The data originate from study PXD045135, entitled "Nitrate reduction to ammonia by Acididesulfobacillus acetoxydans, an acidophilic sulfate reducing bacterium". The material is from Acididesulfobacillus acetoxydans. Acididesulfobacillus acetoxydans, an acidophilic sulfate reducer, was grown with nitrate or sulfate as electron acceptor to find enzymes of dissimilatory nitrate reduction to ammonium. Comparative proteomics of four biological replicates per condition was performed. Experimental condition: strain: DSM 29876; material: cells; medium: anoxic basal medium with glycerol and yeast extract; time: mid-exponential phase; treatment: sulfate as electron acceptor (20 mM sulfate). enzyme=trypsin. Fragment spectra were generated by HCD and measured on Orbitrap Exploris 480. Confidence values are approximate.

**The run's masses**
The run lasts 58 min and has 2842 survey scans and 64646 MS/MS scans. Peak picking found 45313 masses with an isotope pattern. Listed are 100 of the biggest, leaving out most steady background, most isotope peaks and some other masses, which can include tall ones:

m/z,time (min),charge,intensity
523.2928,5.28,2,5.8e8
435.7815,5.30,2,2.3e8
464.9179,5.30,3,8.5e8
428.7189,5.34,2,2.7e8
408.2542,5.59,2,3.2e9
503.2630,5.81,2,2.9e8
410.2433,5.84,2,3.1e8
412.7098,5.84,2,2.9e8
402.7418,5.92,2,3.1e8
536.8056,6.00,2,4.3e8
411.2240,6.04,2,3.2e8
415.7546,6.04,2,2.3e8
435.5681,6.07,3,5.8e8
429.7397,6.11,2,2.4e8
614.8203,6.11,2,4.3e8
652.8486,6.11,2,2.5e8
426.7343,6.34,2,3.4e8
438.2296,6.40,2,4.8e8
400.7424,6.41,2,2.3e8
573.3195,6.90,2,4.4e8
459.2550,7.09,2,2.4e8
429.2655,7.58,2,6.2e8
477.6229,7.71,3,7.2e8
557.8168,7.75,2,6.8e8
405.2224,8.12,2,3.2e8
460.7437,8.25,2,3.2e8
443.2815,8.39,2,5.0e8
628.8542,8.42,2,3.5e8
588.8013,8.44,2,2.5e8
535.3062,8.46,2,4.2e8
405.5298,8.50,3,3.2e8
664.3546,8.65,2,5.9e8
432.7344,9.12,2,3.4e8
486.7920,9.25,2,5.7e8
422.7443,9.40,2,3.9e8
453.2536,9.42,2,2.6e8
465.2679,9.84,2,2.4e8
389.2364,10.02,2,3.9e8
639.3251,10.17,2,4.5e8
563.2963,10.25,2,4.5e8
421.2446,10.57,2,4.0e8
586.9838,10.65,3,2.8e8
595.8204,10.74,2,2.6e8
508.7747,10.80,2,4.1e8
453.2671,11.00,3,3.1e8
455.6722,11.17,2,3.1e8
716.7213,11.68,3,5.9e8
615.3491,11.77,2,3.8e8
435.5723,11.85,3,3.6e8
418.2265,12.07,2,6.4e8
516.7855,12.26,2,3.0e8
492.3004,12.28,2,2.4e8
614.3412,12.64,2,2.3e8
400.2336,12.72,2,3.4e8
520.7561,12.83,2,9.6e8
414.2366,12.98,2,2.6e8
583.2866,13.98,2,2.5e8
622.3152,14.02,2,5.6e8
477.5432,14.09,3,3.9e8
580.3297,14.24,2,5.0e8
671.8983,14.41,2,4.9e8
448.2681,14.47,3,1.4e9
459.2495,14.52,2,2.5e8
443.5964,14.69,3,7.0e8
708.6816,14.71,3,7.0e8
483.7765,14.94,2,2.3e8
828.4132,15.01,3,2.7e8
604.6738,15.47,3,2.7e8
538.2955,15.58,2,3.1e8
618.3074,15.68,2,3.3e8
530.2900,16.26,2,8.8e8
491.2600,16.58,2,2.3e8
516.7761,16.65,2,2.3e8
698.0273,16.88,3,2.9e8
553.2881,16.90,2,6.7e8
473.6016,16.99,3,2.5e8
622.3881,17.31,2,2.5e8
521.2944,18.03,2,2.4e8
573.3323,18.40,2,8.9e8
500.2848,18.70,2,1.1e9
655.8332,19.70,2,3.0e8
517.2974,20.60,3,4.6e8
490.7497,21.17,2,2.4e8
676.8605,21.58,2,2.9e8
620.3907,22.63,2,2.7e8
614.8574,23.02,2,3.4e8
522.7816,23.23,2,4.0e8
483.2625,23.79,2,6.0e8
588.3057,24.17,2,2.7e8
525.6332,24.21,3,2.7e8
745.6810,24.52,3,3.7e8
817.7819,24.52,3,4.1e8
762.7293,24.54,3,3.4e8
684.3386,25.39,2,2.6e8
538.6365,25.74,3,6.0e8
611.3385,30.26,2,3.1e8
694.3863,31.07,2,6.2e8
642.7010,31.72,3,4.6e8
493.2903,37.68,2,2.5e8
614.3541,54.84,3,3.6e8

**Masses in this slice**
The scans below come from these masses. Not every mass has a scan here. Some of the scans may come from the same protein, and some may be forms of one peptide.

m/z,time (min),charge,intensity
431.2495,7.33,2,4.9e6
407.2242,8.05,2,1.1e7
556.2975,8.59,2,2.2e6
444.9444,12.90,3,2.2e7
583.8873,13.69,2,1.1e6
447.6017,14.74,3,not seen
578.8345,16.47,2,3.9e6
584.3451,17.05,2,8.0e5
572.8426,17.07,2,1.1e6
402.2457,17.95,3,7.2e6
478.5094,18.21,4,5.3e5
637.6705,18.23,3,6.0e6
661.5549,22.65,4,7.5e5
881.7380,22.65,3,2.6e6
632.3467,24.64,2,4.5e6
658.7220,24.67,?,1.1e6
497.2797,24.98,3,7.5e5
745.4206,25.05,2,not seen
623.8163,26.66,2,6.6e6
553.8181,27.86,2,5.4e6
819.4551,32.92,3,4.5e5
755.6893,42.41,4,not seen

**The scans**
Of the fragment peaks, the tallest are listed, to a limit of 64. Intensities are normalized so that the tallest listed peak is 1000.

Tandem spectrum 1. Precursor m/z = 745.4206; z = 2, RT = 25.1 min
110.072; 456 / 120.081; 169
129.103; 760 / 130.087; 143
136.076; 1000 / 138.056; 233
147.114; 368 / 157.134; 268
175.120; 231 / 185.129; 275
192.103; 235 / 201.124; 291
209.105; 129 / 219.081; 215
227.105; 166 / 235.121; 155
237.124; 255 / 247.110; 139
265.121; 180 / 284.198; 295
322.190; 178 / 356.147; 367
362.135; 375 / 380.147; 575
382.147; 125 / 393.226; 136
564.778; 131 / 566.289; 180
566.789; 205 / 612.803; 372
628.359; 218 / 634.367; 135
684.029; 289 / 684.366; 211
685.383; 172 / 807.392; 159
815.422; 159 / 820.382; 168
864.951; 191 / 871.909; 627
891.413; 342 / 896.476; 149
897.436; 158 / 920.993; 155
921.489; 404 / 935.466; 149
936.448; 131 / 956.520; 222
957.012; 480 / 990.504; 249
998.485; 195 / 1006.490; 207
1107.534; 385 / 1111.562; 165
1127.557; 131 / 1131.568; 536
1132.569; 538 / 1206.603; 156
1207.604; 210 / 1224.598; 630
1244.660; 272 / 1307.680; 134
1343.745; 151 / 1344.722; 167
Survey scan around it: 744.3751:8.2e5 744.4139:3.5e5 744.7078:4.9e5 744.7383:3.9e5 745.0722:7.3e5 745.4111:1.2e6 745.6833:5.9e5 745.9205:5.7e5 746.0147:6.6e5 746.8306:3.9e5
Best candidate: LRGMAVGPYADLVK
Reliability: 0.90
Matched peaks: 147.114 is y1 +K | 628.359 is b6 | 685.383 is b7 +G | 1131.568 is b11 | 566.289 is b11++ | 1244.660 is b12 +L | 1343.745 is b13 +V | 129.103 is y1-H2O | 130.087 is y1-NH3 | 136.076 is immonium Y | 566.789 is b11++ iso1 | 1132.569 is b11 iso1

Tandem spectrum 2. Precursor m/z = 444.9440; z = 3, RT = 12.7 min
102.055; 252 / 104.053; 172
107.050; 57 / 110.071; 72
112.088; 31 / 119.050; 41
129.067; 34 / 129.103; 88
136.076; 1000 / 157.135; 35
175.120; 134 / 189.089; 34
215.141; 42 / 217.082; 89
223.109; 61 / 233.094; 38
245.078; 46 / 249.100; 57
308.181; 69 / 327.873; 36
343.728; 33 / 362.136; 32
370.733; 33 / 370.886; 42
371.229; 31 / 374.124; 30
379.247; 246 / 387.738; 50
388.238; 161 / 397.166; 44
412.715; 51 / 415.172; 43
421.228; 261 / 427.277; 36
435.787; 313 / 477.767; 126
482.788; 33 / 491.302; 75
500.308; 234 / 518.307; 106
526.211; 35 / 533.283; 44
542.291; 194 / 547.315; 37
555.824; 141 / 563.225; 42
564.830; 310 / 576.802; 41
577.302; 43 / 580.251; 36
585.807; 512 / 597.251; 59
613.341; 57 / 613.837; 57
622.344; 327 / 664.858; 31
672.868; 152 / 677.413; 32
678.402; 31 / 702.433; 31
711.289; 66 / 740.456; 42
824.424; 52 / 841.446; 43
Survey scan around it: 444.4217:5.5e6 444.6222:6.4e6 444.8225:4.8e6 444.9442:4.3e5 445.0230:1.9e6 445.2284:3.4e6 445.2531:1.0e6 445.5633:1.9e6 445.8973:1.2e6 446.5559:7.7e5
Best candidate: ALGHPILLGASRK
Reliability: 0.60
Matched peaks: 518.307 is y5 | 702.433 is b7 | 129.103 is y1-H2O | 157.135 is a2 | 110.071 is immonium H | 112.088 is immonium R-NH3

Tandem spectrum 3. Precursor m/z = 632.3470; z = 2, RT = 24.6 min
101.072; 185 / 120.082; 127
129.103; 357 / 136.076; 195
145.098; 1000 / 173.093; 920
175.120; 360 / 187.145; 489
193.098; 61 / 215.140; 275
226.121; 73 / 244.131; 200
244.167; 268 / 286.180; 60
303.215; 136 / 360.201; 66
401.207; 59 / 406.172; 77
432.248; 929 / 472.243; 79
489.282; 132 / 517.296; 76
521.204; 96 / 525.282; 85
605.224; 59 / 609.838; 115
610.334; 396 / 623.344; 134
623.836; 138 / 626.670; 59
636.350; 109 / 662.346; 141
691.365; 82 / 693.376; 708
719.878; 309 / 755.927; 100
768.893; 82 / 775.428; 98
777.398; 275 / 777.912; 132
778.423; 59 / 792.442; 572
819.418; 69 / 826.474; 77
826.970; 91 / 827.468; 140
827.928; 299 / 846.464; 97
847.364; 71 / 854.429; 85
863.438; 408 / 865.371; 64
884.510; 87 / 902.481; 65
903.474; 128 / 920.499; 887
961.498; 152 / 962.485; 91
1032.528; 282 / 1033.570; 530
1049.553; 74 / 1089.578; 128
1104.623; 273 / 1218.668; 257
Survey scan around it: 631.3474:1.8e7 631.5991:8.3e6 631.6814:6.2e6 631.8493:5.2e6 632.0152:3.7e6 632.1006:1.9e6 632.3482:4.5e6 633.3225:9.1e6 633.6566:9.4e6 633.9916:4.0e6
Best candidate: TLADAIYRGQR
Reliability: 0.99
Matched peaks: 175.120 is y1 +R | 360.201 is y3 +GQ | 432.248 is y7++ | 1049.553 is y9 +AD | 525.282 is y9++ | 215.140 is b2 +TL | 286.180 is b3 +A | 401.207 is b4 +D | 472.243 is b5 +A | 1089.578 is b10 | 662.346 is y5-NH3 | 775.428 is y6-NH3 | 846.464 is y7-NH3 | 1032.528 is y9-NH3 | 187.145 is a2 | 623.344 is prec-H2O++ | 623.836 is prec-NH3++ | 101.072 is immonium Q | 136.076 is immonium Y

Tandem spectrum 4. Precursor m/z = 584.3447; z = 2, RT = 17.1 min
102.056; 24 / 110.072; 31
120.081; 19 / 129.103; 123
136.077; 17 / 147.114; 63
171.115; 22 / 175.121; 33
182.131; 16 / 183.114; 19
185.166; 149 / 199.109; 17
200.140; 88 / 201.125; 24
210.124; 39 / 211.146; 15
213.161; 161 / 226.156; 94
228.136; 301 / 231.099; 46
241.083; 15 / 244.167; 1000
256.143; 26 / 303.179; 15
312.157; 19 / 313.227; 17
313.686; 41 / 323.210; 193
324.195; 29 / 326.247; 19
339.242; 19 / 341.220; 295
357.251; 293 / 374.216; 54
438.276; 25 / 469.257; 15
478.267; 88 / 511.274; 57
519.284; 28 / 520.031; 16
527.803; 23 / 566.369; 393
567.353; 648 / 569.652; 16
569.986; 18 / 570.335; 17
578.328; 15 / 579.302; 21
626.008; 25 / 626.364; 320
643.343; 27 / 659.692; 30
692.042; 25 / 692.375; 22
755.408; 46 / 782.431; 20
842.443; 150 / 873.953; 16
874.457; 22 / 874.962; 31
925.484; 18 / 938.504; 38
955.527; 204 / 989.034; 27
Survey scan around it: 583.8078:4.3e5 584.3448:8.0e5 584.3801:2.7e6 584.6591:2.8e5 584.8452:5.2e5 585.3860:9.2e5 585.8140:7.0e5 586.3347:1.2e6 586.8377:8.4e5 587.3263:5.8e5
Best candidate: LVLSEPPKER
Reliability: 0.99
Matched peaks: 175.121 is y1 +R | 626.364 is y5 | 313.686 is y5++ | 755.408 is y6 +E | 842.443 is y7 +S | 955.527 is y8 +L | 478.267 is y8++ | 527.803 is y9++ +V | 213.161 is b2 +LV | 326.247 is b3 +L | 938.504 is y8-NH3 | 469.257 is y8-H2O++ | 519.284 is y9-NH3++ | 185.166 is a2 | 323.210 is internal-PPK | 102.056 is immonium E

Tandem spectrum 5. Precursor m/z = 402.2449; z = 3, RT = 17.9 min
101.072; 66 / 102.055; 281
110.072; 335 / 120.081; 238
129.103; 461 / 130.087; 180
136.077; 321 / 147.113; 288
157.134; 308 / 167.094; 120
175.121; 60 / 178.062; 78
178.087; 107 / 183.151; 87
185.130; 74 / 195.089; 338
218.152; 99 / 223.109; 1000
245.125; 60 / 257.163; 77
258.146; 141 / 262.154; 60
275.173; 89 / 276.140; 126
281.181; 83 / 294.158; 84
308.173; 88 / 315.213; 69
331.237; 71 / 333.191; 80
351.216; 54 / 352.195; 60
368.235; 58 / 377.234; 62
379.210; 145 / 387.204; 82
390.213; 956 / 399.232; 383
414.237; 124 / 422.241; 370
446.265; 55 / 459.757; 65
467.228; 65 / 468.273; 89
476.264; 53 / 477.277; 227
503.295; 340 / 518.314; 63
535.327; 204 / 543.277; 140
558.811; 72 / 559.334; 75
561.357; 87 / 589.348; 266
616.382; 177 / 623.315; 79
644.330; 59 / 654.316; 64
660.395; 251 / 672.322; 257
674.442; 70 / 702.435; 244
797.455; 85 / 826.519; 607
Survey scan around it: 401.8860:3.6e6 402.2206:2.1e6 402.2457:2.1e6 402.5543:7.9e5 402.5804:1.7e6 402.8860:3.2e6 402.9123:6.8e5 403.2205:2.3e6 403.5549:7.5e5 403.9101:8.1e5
Best candidate: ALGHPILLGASR
Reliability: 0.99
Matched peaks: 175.121 is y1 +R | 262.154 is y2 +S | 333.191 is y3 +A | 390.213 is y4 +G | 503.295 is y5 +L | 616.382 is y6 +L | 826.519 is y8 +PI | 185.130 is b2 +AL | 379.210 is b4 +GH | 476.264 is b5 +P | 589.348 is b6 +I | 702.435 is b7 +L | 245.125 is y2-NH3 | 157.134 is a2 | 351.216 is a4 | 561.357 is a6 | 674.442 is a7 | 308.173 is internal-LGH | 110.072 is immonium H
Another precursor seems to contribute: KLGDEELFQK/3 at m/z 402.89, with 147.113 is y1 | 275.173 is y2 | 414.237 is b4 | 422.241 is y3 | 535.327 is y4 | 543.277 is b5 | 672.322 is b6

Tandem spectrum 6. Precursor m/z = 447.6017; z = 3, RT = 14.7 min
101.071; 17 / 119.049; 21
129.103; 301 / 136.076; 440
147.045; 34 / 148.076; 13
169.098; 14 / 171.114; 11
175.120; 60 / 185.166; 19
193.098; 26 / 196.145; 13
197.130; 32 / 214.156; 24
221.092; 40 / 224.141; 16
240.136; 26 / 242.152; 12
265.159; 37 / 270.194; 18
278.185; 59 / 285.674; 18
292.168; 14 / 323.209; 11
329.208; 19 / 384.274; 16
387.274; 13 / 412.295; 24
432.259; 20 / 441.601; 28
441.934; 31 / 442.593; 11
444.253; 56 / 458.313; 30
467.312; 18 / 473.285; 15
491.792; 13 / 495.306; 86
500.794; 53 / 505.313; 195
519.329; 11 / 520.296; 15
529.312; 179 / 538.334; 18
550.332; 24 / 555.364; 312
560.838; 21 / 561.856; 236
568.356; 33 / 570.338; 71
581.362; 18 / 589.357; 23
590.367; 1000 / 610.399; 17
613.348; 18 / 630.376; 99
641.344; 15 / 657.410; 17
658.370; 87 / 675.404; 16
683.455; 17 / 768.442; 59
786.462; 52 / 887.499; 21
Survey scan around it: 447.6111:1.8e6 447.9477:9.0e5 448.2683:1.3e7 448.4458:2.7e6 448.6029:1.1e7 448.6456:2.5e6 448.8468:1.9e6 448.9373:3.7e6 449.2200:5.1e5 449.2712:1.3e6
Best candidate: QLVLTEKPSVAR
Reliability: 0.99
Matched peaks: 175.120 is y1 +R | 432.259 is y4 +SVA | 529.312 is y5 +P | 265.159 is y5++ | 657.410 is y6 +K | 329.208 is y6++ | 887.499 is y8 +TE | 444.253 is y8++ | 500.794 is y9++ +L | 550.332 is y10++ +V | 242.152 is b2 +QL | 768.442 is y7-H2O | 491.792 is y9-H2O++ | 224.141 is b2-H2O | 323.209 is b3-H2O | 101.071 is a1 | 214.156 is a2 | 441.601 is prec-H2O+++ | 441.934 is prec-H2O+++ iso1
Another precursor seems to contribute: RLPQYKPAVLR/3 at m/z 447.61, with 270.194 is b2 | 387.274 is y3 | 458.313 is y4 | 495.306 is b4 | 555.364 is y5 | 658.370 is b5 | 683.455 is y6 | 786.462 is b6

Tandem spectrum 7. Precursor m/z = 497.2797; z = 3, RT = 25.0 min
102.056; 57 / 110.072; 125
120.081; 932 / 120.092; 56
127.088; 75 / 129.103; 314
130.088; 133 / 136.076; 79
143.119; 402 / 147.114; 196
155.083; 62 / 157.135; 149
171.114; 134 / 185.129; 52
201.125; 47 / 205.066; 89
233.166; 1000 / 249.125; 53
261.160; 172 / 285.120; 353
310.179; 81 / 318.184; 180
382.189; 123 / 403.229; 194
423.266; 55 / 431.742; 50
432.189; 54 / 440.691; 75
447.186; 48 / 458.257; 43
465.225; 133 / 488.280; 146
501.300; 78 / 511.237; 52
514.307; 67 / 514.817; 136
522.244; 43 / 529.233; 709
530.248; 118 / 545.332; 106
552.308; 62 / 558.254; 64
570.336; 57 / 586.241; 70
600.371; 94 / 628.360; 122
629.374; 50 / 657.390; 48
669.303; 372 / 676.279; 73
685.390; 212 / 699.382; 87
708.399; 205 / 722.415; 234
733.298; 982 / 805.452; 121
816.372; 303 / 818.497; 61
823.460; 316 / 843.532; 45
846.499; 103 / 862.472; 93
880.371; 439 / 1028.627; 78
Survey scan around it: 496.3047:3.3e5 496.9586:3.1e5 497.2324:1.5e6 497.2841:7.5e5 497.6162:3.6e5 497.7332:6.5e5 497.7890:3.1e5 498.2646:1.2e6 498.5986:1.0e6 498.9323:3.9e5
The same neutral mass as scan 1, in a different charge state and at about the same time. The peaks in common include scan 1's b6, b7 and y1.
Best candidate: LRGMAVGPYADLVK
Reliability: 0.90
Matched peaks: 147.114 is y1 +K | 545.332 is y5 | 708.399 is y6 +Y | 805.452 is y7 +P | 403.229 is y7++ | 862.472 is y8 +G | 431.742 is y8++ | 458.257 is b4 | 628.360 is b6 +AV | 685.390 is b7 +G | 129.103 is y1-H2O | 130.088 is y1-NH3 | 127.088 is b2-NH3++ | 600.371 is a6 | 657.390 is a7 | 136.076 is immonium Y
Another precursor seems to contribute: GLTGLEIYK/2 at m/z 497.29, with 171.114 is b2 | 310.179 is y2 | 423.266 is y3 | 552.308 is y4 | 722.415 is y6 | 823.460 is y7

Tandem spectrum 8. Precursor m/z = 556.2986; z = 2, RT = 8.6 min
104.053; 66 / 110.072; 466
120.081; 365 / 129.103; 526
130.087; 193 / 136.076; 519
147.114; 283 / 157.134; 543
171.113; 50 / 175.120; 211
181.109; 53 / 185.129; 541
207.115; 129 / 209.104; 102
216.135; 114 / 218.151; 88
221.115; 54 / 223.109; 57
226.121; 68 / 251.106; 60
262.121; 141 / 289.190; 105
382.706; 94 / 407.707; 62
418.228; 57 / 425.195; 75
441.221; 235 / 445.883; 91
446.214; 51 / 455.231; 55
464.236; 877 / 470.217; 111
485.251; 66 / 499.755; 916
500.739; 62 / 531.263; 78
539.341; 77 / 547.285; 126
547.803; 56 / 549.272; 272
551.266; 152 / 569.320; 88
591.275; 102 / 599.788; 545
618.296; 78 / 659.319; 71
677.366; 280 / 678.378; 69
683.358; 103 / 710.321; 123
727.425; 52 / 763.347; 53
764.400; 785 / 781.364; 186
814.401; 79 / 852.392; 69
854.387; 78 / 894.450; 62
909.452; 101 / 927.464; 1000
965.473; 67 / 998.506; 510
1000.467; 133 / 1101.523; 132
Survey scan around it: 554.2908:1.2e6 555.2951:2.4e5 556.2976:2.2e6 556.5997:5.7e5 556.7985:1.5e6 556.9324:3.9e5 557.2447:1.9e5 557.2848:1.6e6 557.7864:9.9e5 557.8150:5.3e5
Best candidate: IAYSKMEAAK
Reliability: 0.99
Matched peaks: 147.114 is y1 +K | 218.151 is y2 +A | 289.190 is y3 +A | 418.228 is y4 +E | 549.272 is y5 +M | 677.366 is y6 +K | 764.400 is y7 +S | 382.706 is y7++ | 927.464 is y8 +Y | 464.236 is y8++ | 998.506 is y9 +A | 499.755 is y9++ | 185.129 is b2 +IA | 894.450 is b8 | 965.473 is b9 +A | 129.103 is y1-H2O | 130.087 is y1-NH3 | 531.263 is y5-H2O | 909.452 is y8-H2O | 455.231 is y8-H2O++ | 157.134 is a2 | 547.285 is prec-H2O++ | 216.135 is internal-SK | 223.109 is internal-YS-CO | 251.106 is internal-YS | 104.053 is immonium M | 136.076 is immonium Y

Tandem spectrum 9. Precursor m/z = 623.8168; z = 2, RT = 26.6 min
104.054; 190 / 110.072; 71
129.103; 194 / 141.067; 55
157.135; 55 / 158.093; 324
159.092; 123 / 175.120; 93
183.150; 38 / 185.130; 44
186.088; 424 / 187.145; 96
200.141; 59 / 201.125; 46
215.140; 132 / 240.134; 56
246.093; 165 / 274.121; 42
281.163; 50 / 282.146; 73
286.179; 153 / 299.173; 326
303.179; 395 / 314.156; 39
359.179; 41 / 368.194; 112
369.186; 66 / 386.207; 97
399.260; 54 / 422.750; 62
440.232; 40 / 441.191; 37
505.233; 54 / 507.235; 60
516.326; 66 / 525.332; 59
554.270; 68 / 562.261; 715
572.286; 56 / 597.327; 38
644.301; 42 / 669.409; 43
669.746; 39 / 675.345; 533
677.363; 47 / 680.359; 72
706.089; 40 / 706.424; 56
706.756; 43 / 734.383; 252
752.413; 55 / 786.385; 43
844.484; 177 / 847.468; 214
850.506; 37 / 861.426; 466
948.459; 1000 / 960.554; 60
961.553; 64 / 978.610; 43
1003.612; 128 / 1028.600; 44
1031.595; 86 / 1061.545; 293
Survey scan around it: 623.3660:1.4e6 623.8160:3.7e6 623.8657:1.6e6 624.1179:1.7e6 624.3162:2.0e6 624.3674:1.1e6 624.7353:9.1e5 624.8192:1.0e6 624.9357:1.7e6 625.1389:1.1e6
Best candidate: NALSWIGSDQR
Reliability: 0.99
Matched peaks: 175.120 is y1 +R | 303.179 is y2 +Q | 562.261 is y5 +GSD | 675.345 is y6 +I | 861.426 is y7 +W | 948.459 is y8 +S | 1061.545 is y9 +L | 186.088 is b2 +NA | 299.173 is b3 +L | 386.207 is b4 +S | 572.286 is b5 +W | 281.163 is b3-H2O | 282.146 is b3-NH3 | 368.194 is b4-H2O | 554.270 is b5-H2O | 158.093 is a2 | 157.135 is internal-AL-CO | 185.130 is internal-AL | 201.125 is internal-LS | 274.121 is internal-SW | 159.092 is immonium W
Another precursor seems to contribute: TLAILGSTGSIGR/2 at m/z 623.37, with 215.140 is b2 | 286.179 is b3 | 399.260 is b4 | 677.363 is y7 | 734.383 is y8 | 847.468 is y9 | 960.554 is y10 | 1031.595 is y11

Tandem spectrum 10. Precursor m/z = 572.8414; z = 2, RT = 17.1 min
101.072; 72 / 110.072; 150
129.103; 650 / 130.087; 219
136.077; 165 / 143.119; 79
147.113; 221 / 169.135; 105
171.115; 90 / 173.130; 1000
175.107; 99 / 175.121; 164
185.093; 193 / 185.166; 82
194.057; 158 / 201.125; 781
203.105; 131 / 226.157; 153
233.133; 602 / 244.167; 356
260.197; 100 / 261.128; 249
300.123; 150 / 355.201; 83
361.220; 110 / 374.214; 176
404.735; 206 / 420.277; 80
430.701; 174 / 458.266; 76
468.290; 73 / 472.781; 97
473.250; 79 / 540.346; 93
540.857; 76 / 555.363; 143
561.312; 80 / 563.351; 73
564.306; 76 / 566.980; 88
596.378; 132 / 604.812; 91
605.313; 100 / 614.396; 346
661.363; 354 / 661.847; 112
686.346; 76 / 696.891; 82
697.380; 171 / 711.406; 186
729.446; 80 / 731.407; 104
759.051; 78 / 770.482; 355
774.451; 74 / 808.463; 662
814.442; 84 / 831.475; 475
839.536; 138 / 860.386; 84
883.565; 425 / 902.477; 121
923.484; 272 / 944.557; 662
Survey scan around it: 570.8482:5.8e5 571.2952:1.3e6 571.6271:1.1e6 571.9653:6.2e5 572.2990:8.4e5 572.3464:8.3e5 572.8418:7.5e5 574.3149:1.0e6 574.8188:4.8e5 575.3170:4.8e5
Best candidate: no peptide assigned

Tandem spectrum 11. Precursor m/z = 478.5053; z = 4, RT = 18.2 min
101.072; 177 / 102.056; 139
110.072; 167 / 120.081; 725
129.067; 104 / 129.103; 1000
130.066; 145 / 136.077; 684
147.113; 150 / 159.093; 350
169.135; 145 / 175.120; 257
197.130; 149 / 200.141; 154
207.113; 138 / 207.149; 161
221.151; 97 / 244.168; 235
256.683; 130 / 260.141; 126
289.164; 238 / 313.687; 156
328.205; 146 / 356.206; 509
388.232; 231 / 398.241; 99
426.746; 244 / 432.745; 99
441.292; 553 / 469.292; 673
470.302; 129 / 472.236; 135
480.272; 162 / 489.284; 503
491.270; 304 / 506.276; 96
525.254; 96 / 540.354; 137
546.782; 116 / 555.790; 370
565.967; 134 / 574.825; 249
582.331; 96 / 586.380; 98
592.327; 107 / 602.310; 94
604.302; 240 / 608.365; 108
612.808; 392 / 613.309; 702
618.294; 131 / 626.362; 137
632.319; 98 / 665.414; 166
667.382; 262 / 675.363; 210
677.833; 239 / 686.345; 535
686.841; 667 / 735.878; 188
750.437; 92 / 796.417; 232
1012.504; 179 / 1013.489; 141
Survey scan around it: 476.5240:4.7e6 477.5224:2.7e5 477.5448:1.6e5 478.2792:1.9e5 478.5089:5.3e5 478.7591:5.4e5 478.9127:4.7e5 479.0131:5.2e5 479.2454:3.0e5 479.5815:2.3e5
Best candidate: RAQIPVAYSEGFNPHPK
Reliability: 0.99
Matched peaks: 147.113 is y1 +K | 244.168 is y2 +P | 592.327 is y5 +NPH | 796.417 is y7 +GF | 356.206 is b3 +RAQ | 469.292 is b4 +I | 665.414 is b6 +PV | 129.103 is y1-H2O | 101.072 is immonium Q | 102.056 is immonium E | 110.072 is immonium H | 120.081 is immonium F | 136.077 is immonium Y

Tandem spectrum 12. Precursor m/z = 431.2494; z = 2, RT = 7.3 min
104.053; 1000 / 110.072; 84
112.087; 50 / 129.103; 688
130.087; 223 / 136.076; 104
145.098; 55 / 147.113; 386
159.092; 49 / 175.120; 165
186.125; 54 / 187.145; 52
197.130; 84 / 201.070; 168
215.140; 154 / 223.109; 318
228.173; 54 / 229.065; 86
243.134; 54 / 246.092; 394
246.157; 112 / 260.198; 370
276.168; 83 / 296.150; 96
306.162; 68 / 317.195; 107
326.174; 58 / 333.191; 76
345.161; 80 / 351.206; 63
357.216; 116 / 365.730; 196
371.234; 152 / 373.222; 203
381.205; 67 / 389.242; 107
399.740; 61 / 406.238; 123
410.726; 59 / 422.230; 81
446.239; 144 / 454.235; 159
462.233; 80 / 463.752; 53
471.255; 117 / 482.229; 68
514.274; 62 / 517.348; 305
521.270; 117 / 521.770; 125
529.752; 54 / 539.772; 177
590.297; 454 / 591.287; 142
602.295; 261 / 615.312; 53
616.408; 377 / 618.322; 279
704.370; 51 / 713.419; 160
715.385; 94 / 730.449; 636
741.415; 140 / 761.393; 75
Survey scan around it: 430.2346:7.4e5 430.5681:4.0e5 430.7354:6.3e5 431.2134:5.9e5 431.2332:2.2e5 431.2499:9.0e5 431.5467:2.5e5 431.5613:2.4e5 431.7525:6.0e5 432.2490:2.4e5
Best candidate: MNVKEIK
Reliability: 0.99
Matched peaks: 147.113 is y1 +K | 260.198 is y2 +I | 389.242 is y3 +E | 616.408 is y5 +VK | 730.449 is y6 +N | 365.730 is y6++ | 246.092 is b2 +MN | 345.161 is b3 +V | 602.295 is b5 +KE | 715.385 is b6 +I | 129.103 is y1-H2O | 130.087 is y1-NH3 | 371.234 is y3-H2O | 713.419 is y6-NH3 | 357.216 is y6-NH3++ | 229.065 is b2-NH3 | 215.140 is internal-EI-CO | 228.173 is internal-VK | 243.134 is internal-EI | 471.255 is internal-NVKE | 104.053 is immonium M

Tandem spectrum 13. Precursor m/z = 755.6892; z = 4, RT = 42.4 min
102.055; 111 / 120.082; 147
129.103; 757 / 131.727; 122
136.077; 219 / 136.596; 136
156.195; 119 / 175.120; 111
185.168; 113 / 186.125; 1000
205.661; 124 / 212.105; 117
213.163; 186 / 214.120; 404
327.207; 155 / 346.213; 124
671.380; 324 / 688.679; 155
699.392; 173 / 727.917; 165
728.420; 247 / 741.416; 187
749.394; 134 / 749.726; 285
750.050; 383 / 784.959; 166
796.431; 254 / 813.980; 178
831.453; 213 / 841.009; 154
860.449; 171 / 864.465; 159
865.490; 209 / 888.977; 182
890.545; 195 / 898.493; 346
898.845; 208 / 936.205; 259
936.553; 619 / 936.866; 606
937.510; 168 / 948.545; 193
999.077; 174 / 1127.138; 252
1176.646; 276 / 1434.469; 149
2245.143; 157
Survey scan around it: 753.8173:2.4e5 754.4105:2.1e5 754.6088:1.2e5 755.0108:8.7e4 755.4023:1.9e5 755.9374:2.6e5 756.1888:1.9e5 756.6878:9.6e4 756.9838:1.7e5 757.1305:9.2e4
Best candidate: NVIVNKVEQTDVLLLGTFRQLGHVAQK
Reliability: 0.90
Matched peaks: 346.213 is y3 +AQK | 671.380 is y12++ | 727.917 is y13++ +L | 841.009 is y15++ +LL | 890.545 is y16++ +V | 1127.138 is y20++ | 1176.646 is y21++ +V | 865.490 is y23+++ +NK | 898.493 is y24+++ +V | 936.205 is y25+++ +I | 214.120 is b2 +NV | 327.207 is b3 +I | 129.103 is y1-H2O | 186.125 is a2 | 102.055 is immonium E | 120.082 is immonium F | 728.420 is y13++ iso1

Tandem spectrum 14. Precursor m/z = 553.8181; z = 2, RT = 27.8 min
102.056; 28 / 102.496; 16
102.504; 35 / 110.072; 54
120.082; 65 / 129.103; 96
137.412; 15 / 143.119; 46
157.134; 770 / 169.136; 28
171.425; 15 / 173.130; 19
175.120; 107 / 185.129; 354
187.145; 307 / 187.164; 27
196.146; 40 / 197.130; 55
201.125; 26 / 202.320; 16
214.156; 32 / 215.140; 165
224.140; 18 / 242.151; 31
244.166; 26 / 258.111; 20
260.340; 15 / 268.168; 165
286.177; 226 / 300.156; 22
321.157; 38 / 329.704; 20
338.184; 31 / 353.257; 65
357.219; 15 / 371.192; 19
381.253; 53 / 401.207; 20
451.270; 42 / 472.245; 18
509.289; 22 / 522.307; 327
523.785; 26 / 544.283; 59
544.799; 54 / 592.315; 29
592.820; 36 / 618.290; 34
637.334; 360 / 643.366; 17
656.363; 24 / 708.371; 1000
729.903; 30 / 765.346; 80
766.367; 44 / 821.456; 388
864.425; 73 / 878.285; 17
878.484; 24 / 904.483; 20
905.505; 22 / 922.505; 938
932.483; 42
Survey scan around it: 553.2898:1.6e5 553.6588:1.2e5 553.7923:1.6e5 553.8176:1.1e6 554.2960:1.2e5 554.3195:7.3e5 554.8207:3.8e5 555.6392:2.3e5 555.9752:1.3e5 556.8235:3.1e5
Best candidate: AITLADAIYR
Reliability: 0.99
Matched peaks: 175.120 is y1 +R | 338.184 is y2 +Y | 451.270 is y3 +I | 522.307 is y4 +A | 637.334 is y5 +D | 708.371 is y6 +A | 821.456 is y7 +L | 922.505 is y8 +T | 185.129 is b2 +AI | 286.177 is b3 +T | 656.363 is b7 | 321.157 is y2-NH3 | 509.289 is y9-H2O++ | 268.168 is b3-H2O | 381.253 is b4-H2O | 157.134 is a2 | 187.145 is internal-IT-CO | 197.130 is internal-IT-H2O | 215.140 is internal-IT | 258.111 is internal-ADA | 300.156 is internal-LAD | 371.192 is internal-LADA | 401.207 is internal-TLAD

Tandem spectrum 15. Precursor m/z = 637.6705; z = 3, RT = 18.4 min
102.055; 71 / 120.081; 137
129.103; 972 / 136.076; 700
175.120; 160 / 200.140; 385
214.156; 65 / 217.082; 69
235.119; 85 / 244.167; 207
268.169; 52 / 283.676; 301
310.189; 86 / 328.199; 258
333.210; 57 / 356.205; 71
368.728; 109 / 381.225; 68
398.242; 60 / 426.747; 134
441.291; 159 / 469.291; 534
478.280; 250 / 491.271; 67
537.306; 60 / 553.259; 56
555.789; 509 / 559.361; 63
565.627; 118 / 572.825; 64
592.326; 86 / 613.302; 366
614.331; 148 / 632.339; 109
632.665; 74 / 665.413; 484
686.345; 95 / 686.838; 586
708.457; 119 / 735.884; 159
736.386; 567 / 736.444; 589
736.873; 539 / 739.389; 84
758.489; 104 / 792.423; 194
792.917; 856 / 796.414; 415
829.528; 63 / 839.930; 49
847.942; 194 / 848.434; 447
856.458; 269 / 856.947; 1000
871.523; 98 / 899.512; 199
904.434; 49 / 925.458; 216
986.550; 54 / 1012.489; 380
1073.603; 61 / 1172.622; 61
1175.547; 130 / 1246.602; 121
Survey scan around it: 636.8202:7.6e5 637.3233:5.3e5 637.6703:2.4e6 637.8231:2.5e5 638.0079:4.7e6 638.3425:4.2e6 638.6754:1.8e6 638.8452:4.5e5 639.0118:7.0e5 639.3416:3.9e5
The same neutral mass as scan 11, at another charge and at about the same time. The peaks in common include that scan's b3, b4, b6, y2, y5 and y7.
Best candidate: RAQIPVAYSEGFNPHPK
Reliability: 0.99
Matched peaks: 244.167 is y2 +PK | 381.225 is y3 +H | 478.280 is y4 +P | 592.326 is y5 +N | 739.389 is y6 +F | 796.414 is y7 +G | 925.458 is y8 +E | 1012.489 is y9 +S | 1175.547 is y10 +Y | 1246.602 is y11 +A | 356.205 is b3 +RAQ | 469.291 is b4 +I | 283.676 is b5++ +P | 665.413 is b6 +V | 333.210 is b6++ | 736.444 is b7 +A | 368.728 is b7++ | 899.512 is b8 +Y | 986.550 is b9 +S | 1172.622 is b11 +EG | 129.103 is y1-H2O | 708.457 is a7 | 871.523 is a8 | 268.169 is internal-PVA | 102.055 is immonium E | 120.081 is immonium F | 136.076 is immonium Y

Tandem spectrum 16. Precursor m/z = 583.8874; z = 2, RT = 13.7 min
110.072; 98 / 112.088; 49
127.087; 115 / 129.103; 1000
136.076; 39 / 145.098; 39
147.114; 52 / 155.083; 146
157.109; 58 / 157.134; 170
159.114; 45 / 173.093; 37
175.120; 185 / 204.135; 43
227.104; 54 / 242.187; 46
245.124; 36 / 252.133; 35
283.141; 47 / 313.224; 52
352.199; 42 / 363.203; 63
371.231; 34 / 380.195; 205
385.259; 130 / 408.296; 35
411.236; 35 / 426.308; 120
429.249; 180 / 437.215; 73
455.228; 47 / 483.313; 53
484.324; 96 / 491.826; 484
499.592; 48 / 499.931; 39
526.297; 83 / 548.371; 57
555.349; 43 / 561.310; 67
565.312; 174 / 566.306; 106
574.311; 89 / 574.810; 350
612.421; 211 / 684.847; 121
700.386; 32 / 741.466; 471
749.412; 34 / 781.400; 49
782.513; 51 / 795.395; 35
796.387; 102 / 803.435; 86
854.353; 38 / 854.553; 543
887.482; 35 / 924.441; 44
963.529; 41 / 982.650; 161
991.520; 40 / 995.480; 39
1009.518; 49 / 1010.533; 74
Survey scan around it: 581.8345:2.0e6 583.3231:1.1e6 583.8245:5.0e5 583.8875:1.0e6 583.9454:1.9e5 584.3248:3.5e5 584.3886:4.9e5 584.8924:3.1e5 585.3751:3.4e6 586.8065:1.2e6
Best candidate: AIKLEKVPLR
Reliability: 0.99
Matched peaks: 175.120 is y1 +R | 385.259 is y3 +PL | 484.324 is y4 +V | 612.421 is y5 +K | 741.466 is y6 +E | 371.231 is y6++ | 854.553 is y7 +L | 982.650 is y8 +K | 491.826 is y8++ | 548.371 is y9++ +I | 313.224 is b3 +AIK | 426.308 is b4 +L | 555.349 is b5 +E | 782.513 is b7 +KV | 157.109 is y1-H2O | 483.313 is y8-NH3++ | 408.296 is b4-H2O | 157.134 is a2 | 112.088 is immonium R-NH3

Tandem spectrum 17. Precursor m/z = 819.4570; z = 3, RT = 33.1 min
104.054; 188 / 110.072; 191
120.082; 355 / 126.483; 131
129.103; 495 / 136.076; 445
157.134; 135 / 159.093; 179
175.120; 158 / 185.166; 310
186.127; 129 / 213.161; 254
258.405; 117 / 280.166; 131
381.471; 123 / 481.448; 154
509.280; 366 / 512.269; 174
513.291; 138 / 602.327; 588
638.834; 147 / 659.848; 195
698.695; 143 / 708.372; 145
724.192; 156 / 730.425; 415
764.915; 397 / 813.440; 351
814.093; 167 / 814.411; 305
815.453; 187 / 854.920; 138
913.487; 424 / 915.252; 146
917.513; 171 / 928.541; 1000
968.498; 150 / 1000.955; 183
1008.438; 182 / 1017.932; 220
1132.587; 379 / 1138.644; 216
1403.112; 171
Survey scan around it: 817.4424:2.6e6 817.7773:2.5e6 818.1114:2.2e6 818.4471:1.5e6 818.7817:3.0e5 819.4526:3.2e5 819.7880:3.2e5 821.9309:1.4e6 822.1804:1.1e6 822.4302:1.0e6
Best candidate: VLVREMSIPLSVDTWKAEVAGR
Reliability: 0.90
Matched peaks: 175.120 is y1 +R | 602.327 is y6 | 730.425 is y7 +K | 509.280 is y9++ +TW | 1132.587 is y10 +D | 659.848 is y12++ +SV | 764.915 is y14++ +PL | 213.161 is b2 +VL | 815.453 is b7 | 928.541 is b8 +I | 513.291 is b9++ +P | 1138.644 is b10 +L | 185.166 is a2 | 813.440 is prec-H2O+++ | 104.054 is immonium M | 159.093 is immonium W

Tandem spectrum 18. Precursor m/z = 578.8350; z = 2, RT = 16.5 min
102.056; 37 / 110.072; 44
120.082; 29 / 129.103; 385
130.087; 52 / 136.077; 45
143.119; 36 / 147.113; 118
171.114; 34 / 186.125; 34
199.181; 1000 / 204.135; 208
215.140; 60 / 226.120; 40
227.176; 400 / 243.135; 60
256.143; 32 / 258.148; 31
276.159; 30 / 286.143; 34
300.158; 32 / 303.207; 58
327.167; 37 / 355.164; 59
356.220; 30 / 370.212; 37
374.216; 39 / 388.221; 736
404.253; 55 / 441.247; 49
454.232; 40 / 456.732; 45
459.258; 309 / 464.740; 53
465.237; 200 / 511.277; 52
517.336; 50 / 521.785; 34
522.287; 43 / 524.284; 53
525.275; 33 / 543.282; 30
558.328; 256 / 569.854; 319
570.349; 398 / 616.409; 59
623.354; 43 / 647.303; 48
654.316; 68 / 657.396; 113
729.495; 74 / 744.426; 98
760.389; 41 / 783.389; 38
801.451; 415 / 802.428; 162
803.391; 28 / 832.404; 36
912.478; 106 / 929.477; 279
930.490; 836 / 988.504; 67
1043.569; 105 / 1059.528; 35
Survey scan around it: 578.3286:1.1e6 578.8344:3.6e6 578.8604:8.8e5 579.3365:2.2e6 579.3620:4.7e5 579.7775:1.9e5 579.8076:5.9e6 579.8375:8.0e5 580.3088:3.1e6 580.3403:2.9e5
Best candidate: LLEGSVVAPGSK
Reliability: 0.95
Matched peaks: 147.113 is y1 +K | 388.221 is y4 +PGS | 459.258 is y5 +A | 558.328 is y6 +V | 657.396 is y7 +V | 744.426 is y8 +S | 801.451 is y9 +G | 930.490 is y10 +E | 1043.569 is y11 +L | 522.287 is y11++ | 227.176 is b2 +LL | 356.220 is b3 +E | 129.103 is y1-H2O | 130.087 is y1-NH3 | 370.212 is y4-H2O | 441.247 is y5-H2O | 912.478 is y10-H2O | 199.181 is a2 | 215.140 is internal-LE-CO | 226.120 is internal-APG | 243.135 is internal-LE | 300.158 is internal-LEG | 102.056 is immonium E
Another precursor seems to contribute: VADLIDANAEK/2 at m/z 579.81, with 171.114 is b2 | 276.159 is y2 | 286.143 is b3 | 647.303 is y6 | 760.389 is y7 | 988.504 is y9

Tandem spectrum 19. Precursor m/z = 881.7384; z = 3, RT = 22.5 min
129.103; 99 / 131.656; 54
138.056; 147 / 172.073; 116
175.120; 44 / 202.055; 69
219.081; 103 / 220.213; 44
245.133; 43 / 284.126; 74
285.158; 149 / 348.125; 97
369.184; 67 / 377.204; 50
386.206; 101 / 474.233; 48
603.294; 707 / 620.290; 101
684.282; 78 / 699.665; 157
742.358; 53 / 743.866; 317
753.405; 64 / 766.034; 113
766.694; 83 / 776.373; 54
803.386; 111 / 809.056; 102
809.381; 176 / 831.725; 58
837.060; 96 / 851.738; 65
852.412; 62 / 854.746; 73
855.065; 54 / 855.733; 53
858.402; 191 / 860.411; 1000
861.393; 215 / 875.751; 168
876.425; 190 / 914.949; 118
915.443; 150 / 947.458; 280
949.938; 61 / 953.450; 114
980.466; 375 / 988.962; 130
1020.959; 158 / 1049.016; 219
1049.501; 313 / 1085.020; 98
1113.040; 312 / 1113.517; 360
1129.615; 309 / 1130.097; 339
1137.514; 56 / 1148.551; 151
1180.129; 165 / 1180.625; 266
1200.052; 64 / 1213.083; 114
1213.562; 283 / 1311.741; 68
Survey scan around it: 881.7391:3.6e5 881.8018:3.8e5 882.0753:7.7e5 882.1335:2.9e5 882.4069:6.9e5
Best candidate: AM(+15.99)EAGAHMINDQWGLQRDPEMAR
Reliability: 0.90
Matched peaks: 175.120 is y1 +R | 377.204 is y3 +MA | 603.294 is y5 +PE | 743.866 is y12++ | 858.402 is y14++ +ND | 914.949 is y15++ +I | 980.466 is y16++ +M | 1049.016 is y17++ +H | 1113.040 is y19++ +GA | 1148.551 is y20++ +A | 766.034 is y20+++ | 1213.083 is y21++ +E | 219.081 is b2 +AM(+15.99) | 348.125 is b3 +E | 684.282 is b7 | 1020.959 is b18++ | 284.126 is b3-CH4SO | 860.411 is prec-CH4SO+++ | 875.751 is prec-H2O+++

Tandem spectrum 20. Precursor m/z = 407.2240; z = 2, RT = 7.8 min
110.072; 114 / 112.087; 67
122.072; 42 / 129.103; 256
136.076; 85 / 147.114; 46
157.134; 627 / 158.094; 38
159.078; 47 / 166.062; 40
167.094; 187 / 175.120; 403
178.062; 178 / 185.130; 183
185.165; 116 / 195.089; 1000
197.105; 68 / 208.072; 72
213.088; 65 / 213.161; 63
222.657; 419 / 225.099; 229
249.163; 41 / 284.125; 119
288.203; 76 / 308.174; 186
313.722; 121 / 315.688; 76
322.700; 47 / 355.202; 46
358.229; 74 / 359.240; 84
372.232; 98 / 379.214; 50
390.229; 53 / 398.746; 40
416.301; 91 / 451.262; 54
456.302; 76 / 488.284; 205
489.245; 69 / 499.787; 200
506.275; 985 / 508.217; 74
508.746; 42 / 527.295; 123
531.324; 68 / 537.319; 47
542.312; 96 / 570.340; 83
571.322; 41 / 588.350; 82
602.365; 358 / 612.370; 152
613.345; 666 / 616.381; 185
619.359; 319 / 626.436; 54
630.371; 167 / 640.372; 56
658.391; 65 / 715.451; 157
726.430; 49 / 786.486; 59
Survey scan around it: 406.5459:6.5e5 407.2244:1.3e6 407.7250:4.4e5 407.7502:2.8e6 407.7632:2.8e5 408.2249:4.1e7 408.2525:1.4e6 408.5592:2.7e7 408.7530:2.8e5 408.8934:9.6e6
Best candidate: GHIPYAR
Reliability: 0.80
Matched peaks: 175.120 is y1 +R | 506.275 is y4 +PYA | 619.359 is y5 +I | 195.089 is b2 +GH | 308.174 is b3 +I | 158.094 is y1-NH3 | 489.245 is y4-NH3 | 167.094 is a2 | 110.072 is immonium H | 112.087 is immonium R-NH3 | 136.076 is immonium Y

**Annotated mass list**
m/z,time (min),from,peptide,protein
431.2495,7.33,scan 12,MNVKEIK,1-deoxy-D-xylulose-5-phosphate synthase (A0A8S0X1R0)
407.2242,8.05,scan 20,GHIPYAR (uncertain),"Radical SAM-linked protein (A0A8S0XUH5), if the peptide is right"
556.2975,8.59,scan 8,IAYSKMEAAK,Radical SAM-linked protein (A0A8S0XUH5)
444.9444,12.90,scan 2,ALGHPILLGASRK (uncertain),"Dihydropteroate synthase (A0A8S0Y1S9), if the peptide is right"
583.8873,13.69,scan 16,AIKLEKVPLR,Dihydropteroate synthase (A0A8S0Y1S9)
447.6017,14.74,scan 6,QLVLTEKPSVAR,topB
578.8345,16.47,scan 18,LLEGSVVAPGSK,Radical SAM-linked protein (A0A8S0XUH5)
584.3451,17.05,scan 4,LVLSEPPKER,Dihydropteroate synthase (A0A8S0Y1S9)
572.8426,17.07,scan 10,no label,-
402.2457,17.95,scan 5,ALGHPILLGASR,Dihydropteroate synthase (A0A8S0Y1S9)
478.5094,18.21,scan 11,RAQIPVAYSEGFNPHPK,Radical SAM-linked protein (A0A8S0XUH5)
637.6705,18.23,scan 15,RAQIPVAYSEGFNPHPK,Radical SAM-linked protein (A0A8S0XUH5)
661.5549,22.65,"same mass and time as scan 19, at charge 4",AM(+15.99)EAGAHMINDQWGLQRDPEMAR,Dihydropteroate synthase (A0A8S0Y1S9)
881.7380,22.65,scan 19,AM(+15.99)EAGAHMINDQWGLQRDPEMAR,Dihydropteroate synthase (A0A8S0Y1S9)
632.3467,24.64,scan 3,TLADAIYRGQR,Dihydropteroate synthase (A0A8S0Y1S9)
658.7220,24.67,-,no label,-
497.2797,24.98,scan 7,LRGMAVGPYADLVK,topB
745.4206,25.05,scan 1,LRGMAVGPYADLVK,topB
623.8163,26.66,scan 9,NALSWIGSDQR,Dihydropteroate synthase (A0A8S0Y1S9)
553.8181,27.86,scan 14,AITLADAIYR,Dihydropteroate synthase (A0A8S0Y1S9)
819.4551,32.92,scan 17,VLVREMSIPLSVDTWKAEVAGR,Dihydropteroate synthase (A0A8S0Y1S9)
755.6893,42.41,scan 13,NVIVNKVEQTDVLLLGTFRQLGHVAQK,Dihydropteroate synthase (A0A8S0Y1S9)

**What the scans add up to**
- Scans 1, 6 and 7: 2 peptides of DNA topoisomerase 3 (topB, A0A8S0VX17). These scans cover residues 3-14 and 327-340 of its 690 residues.
- Scans 3, 4, 5, 9, 13, 14, 16, 17 and 19: 9 peptides of Dihydropteroate synthase (DEACI_0549, A0A8S0Y1S9). These scans cover residues 19-29, 42-51, 72-98, 117-126, 210-254, 329-340 and 385-397 of its 404 residues. Scan 2 may belong here too.
- Scans 8, 11, 15 and 18: 3 peptides of Radical SAM-linked protein (DEACI_0049, A0A8S0XUH5). These scans cover residues 5-14, 31-47 and 92-103 of its 241 residues. Scan 20 may belong here too.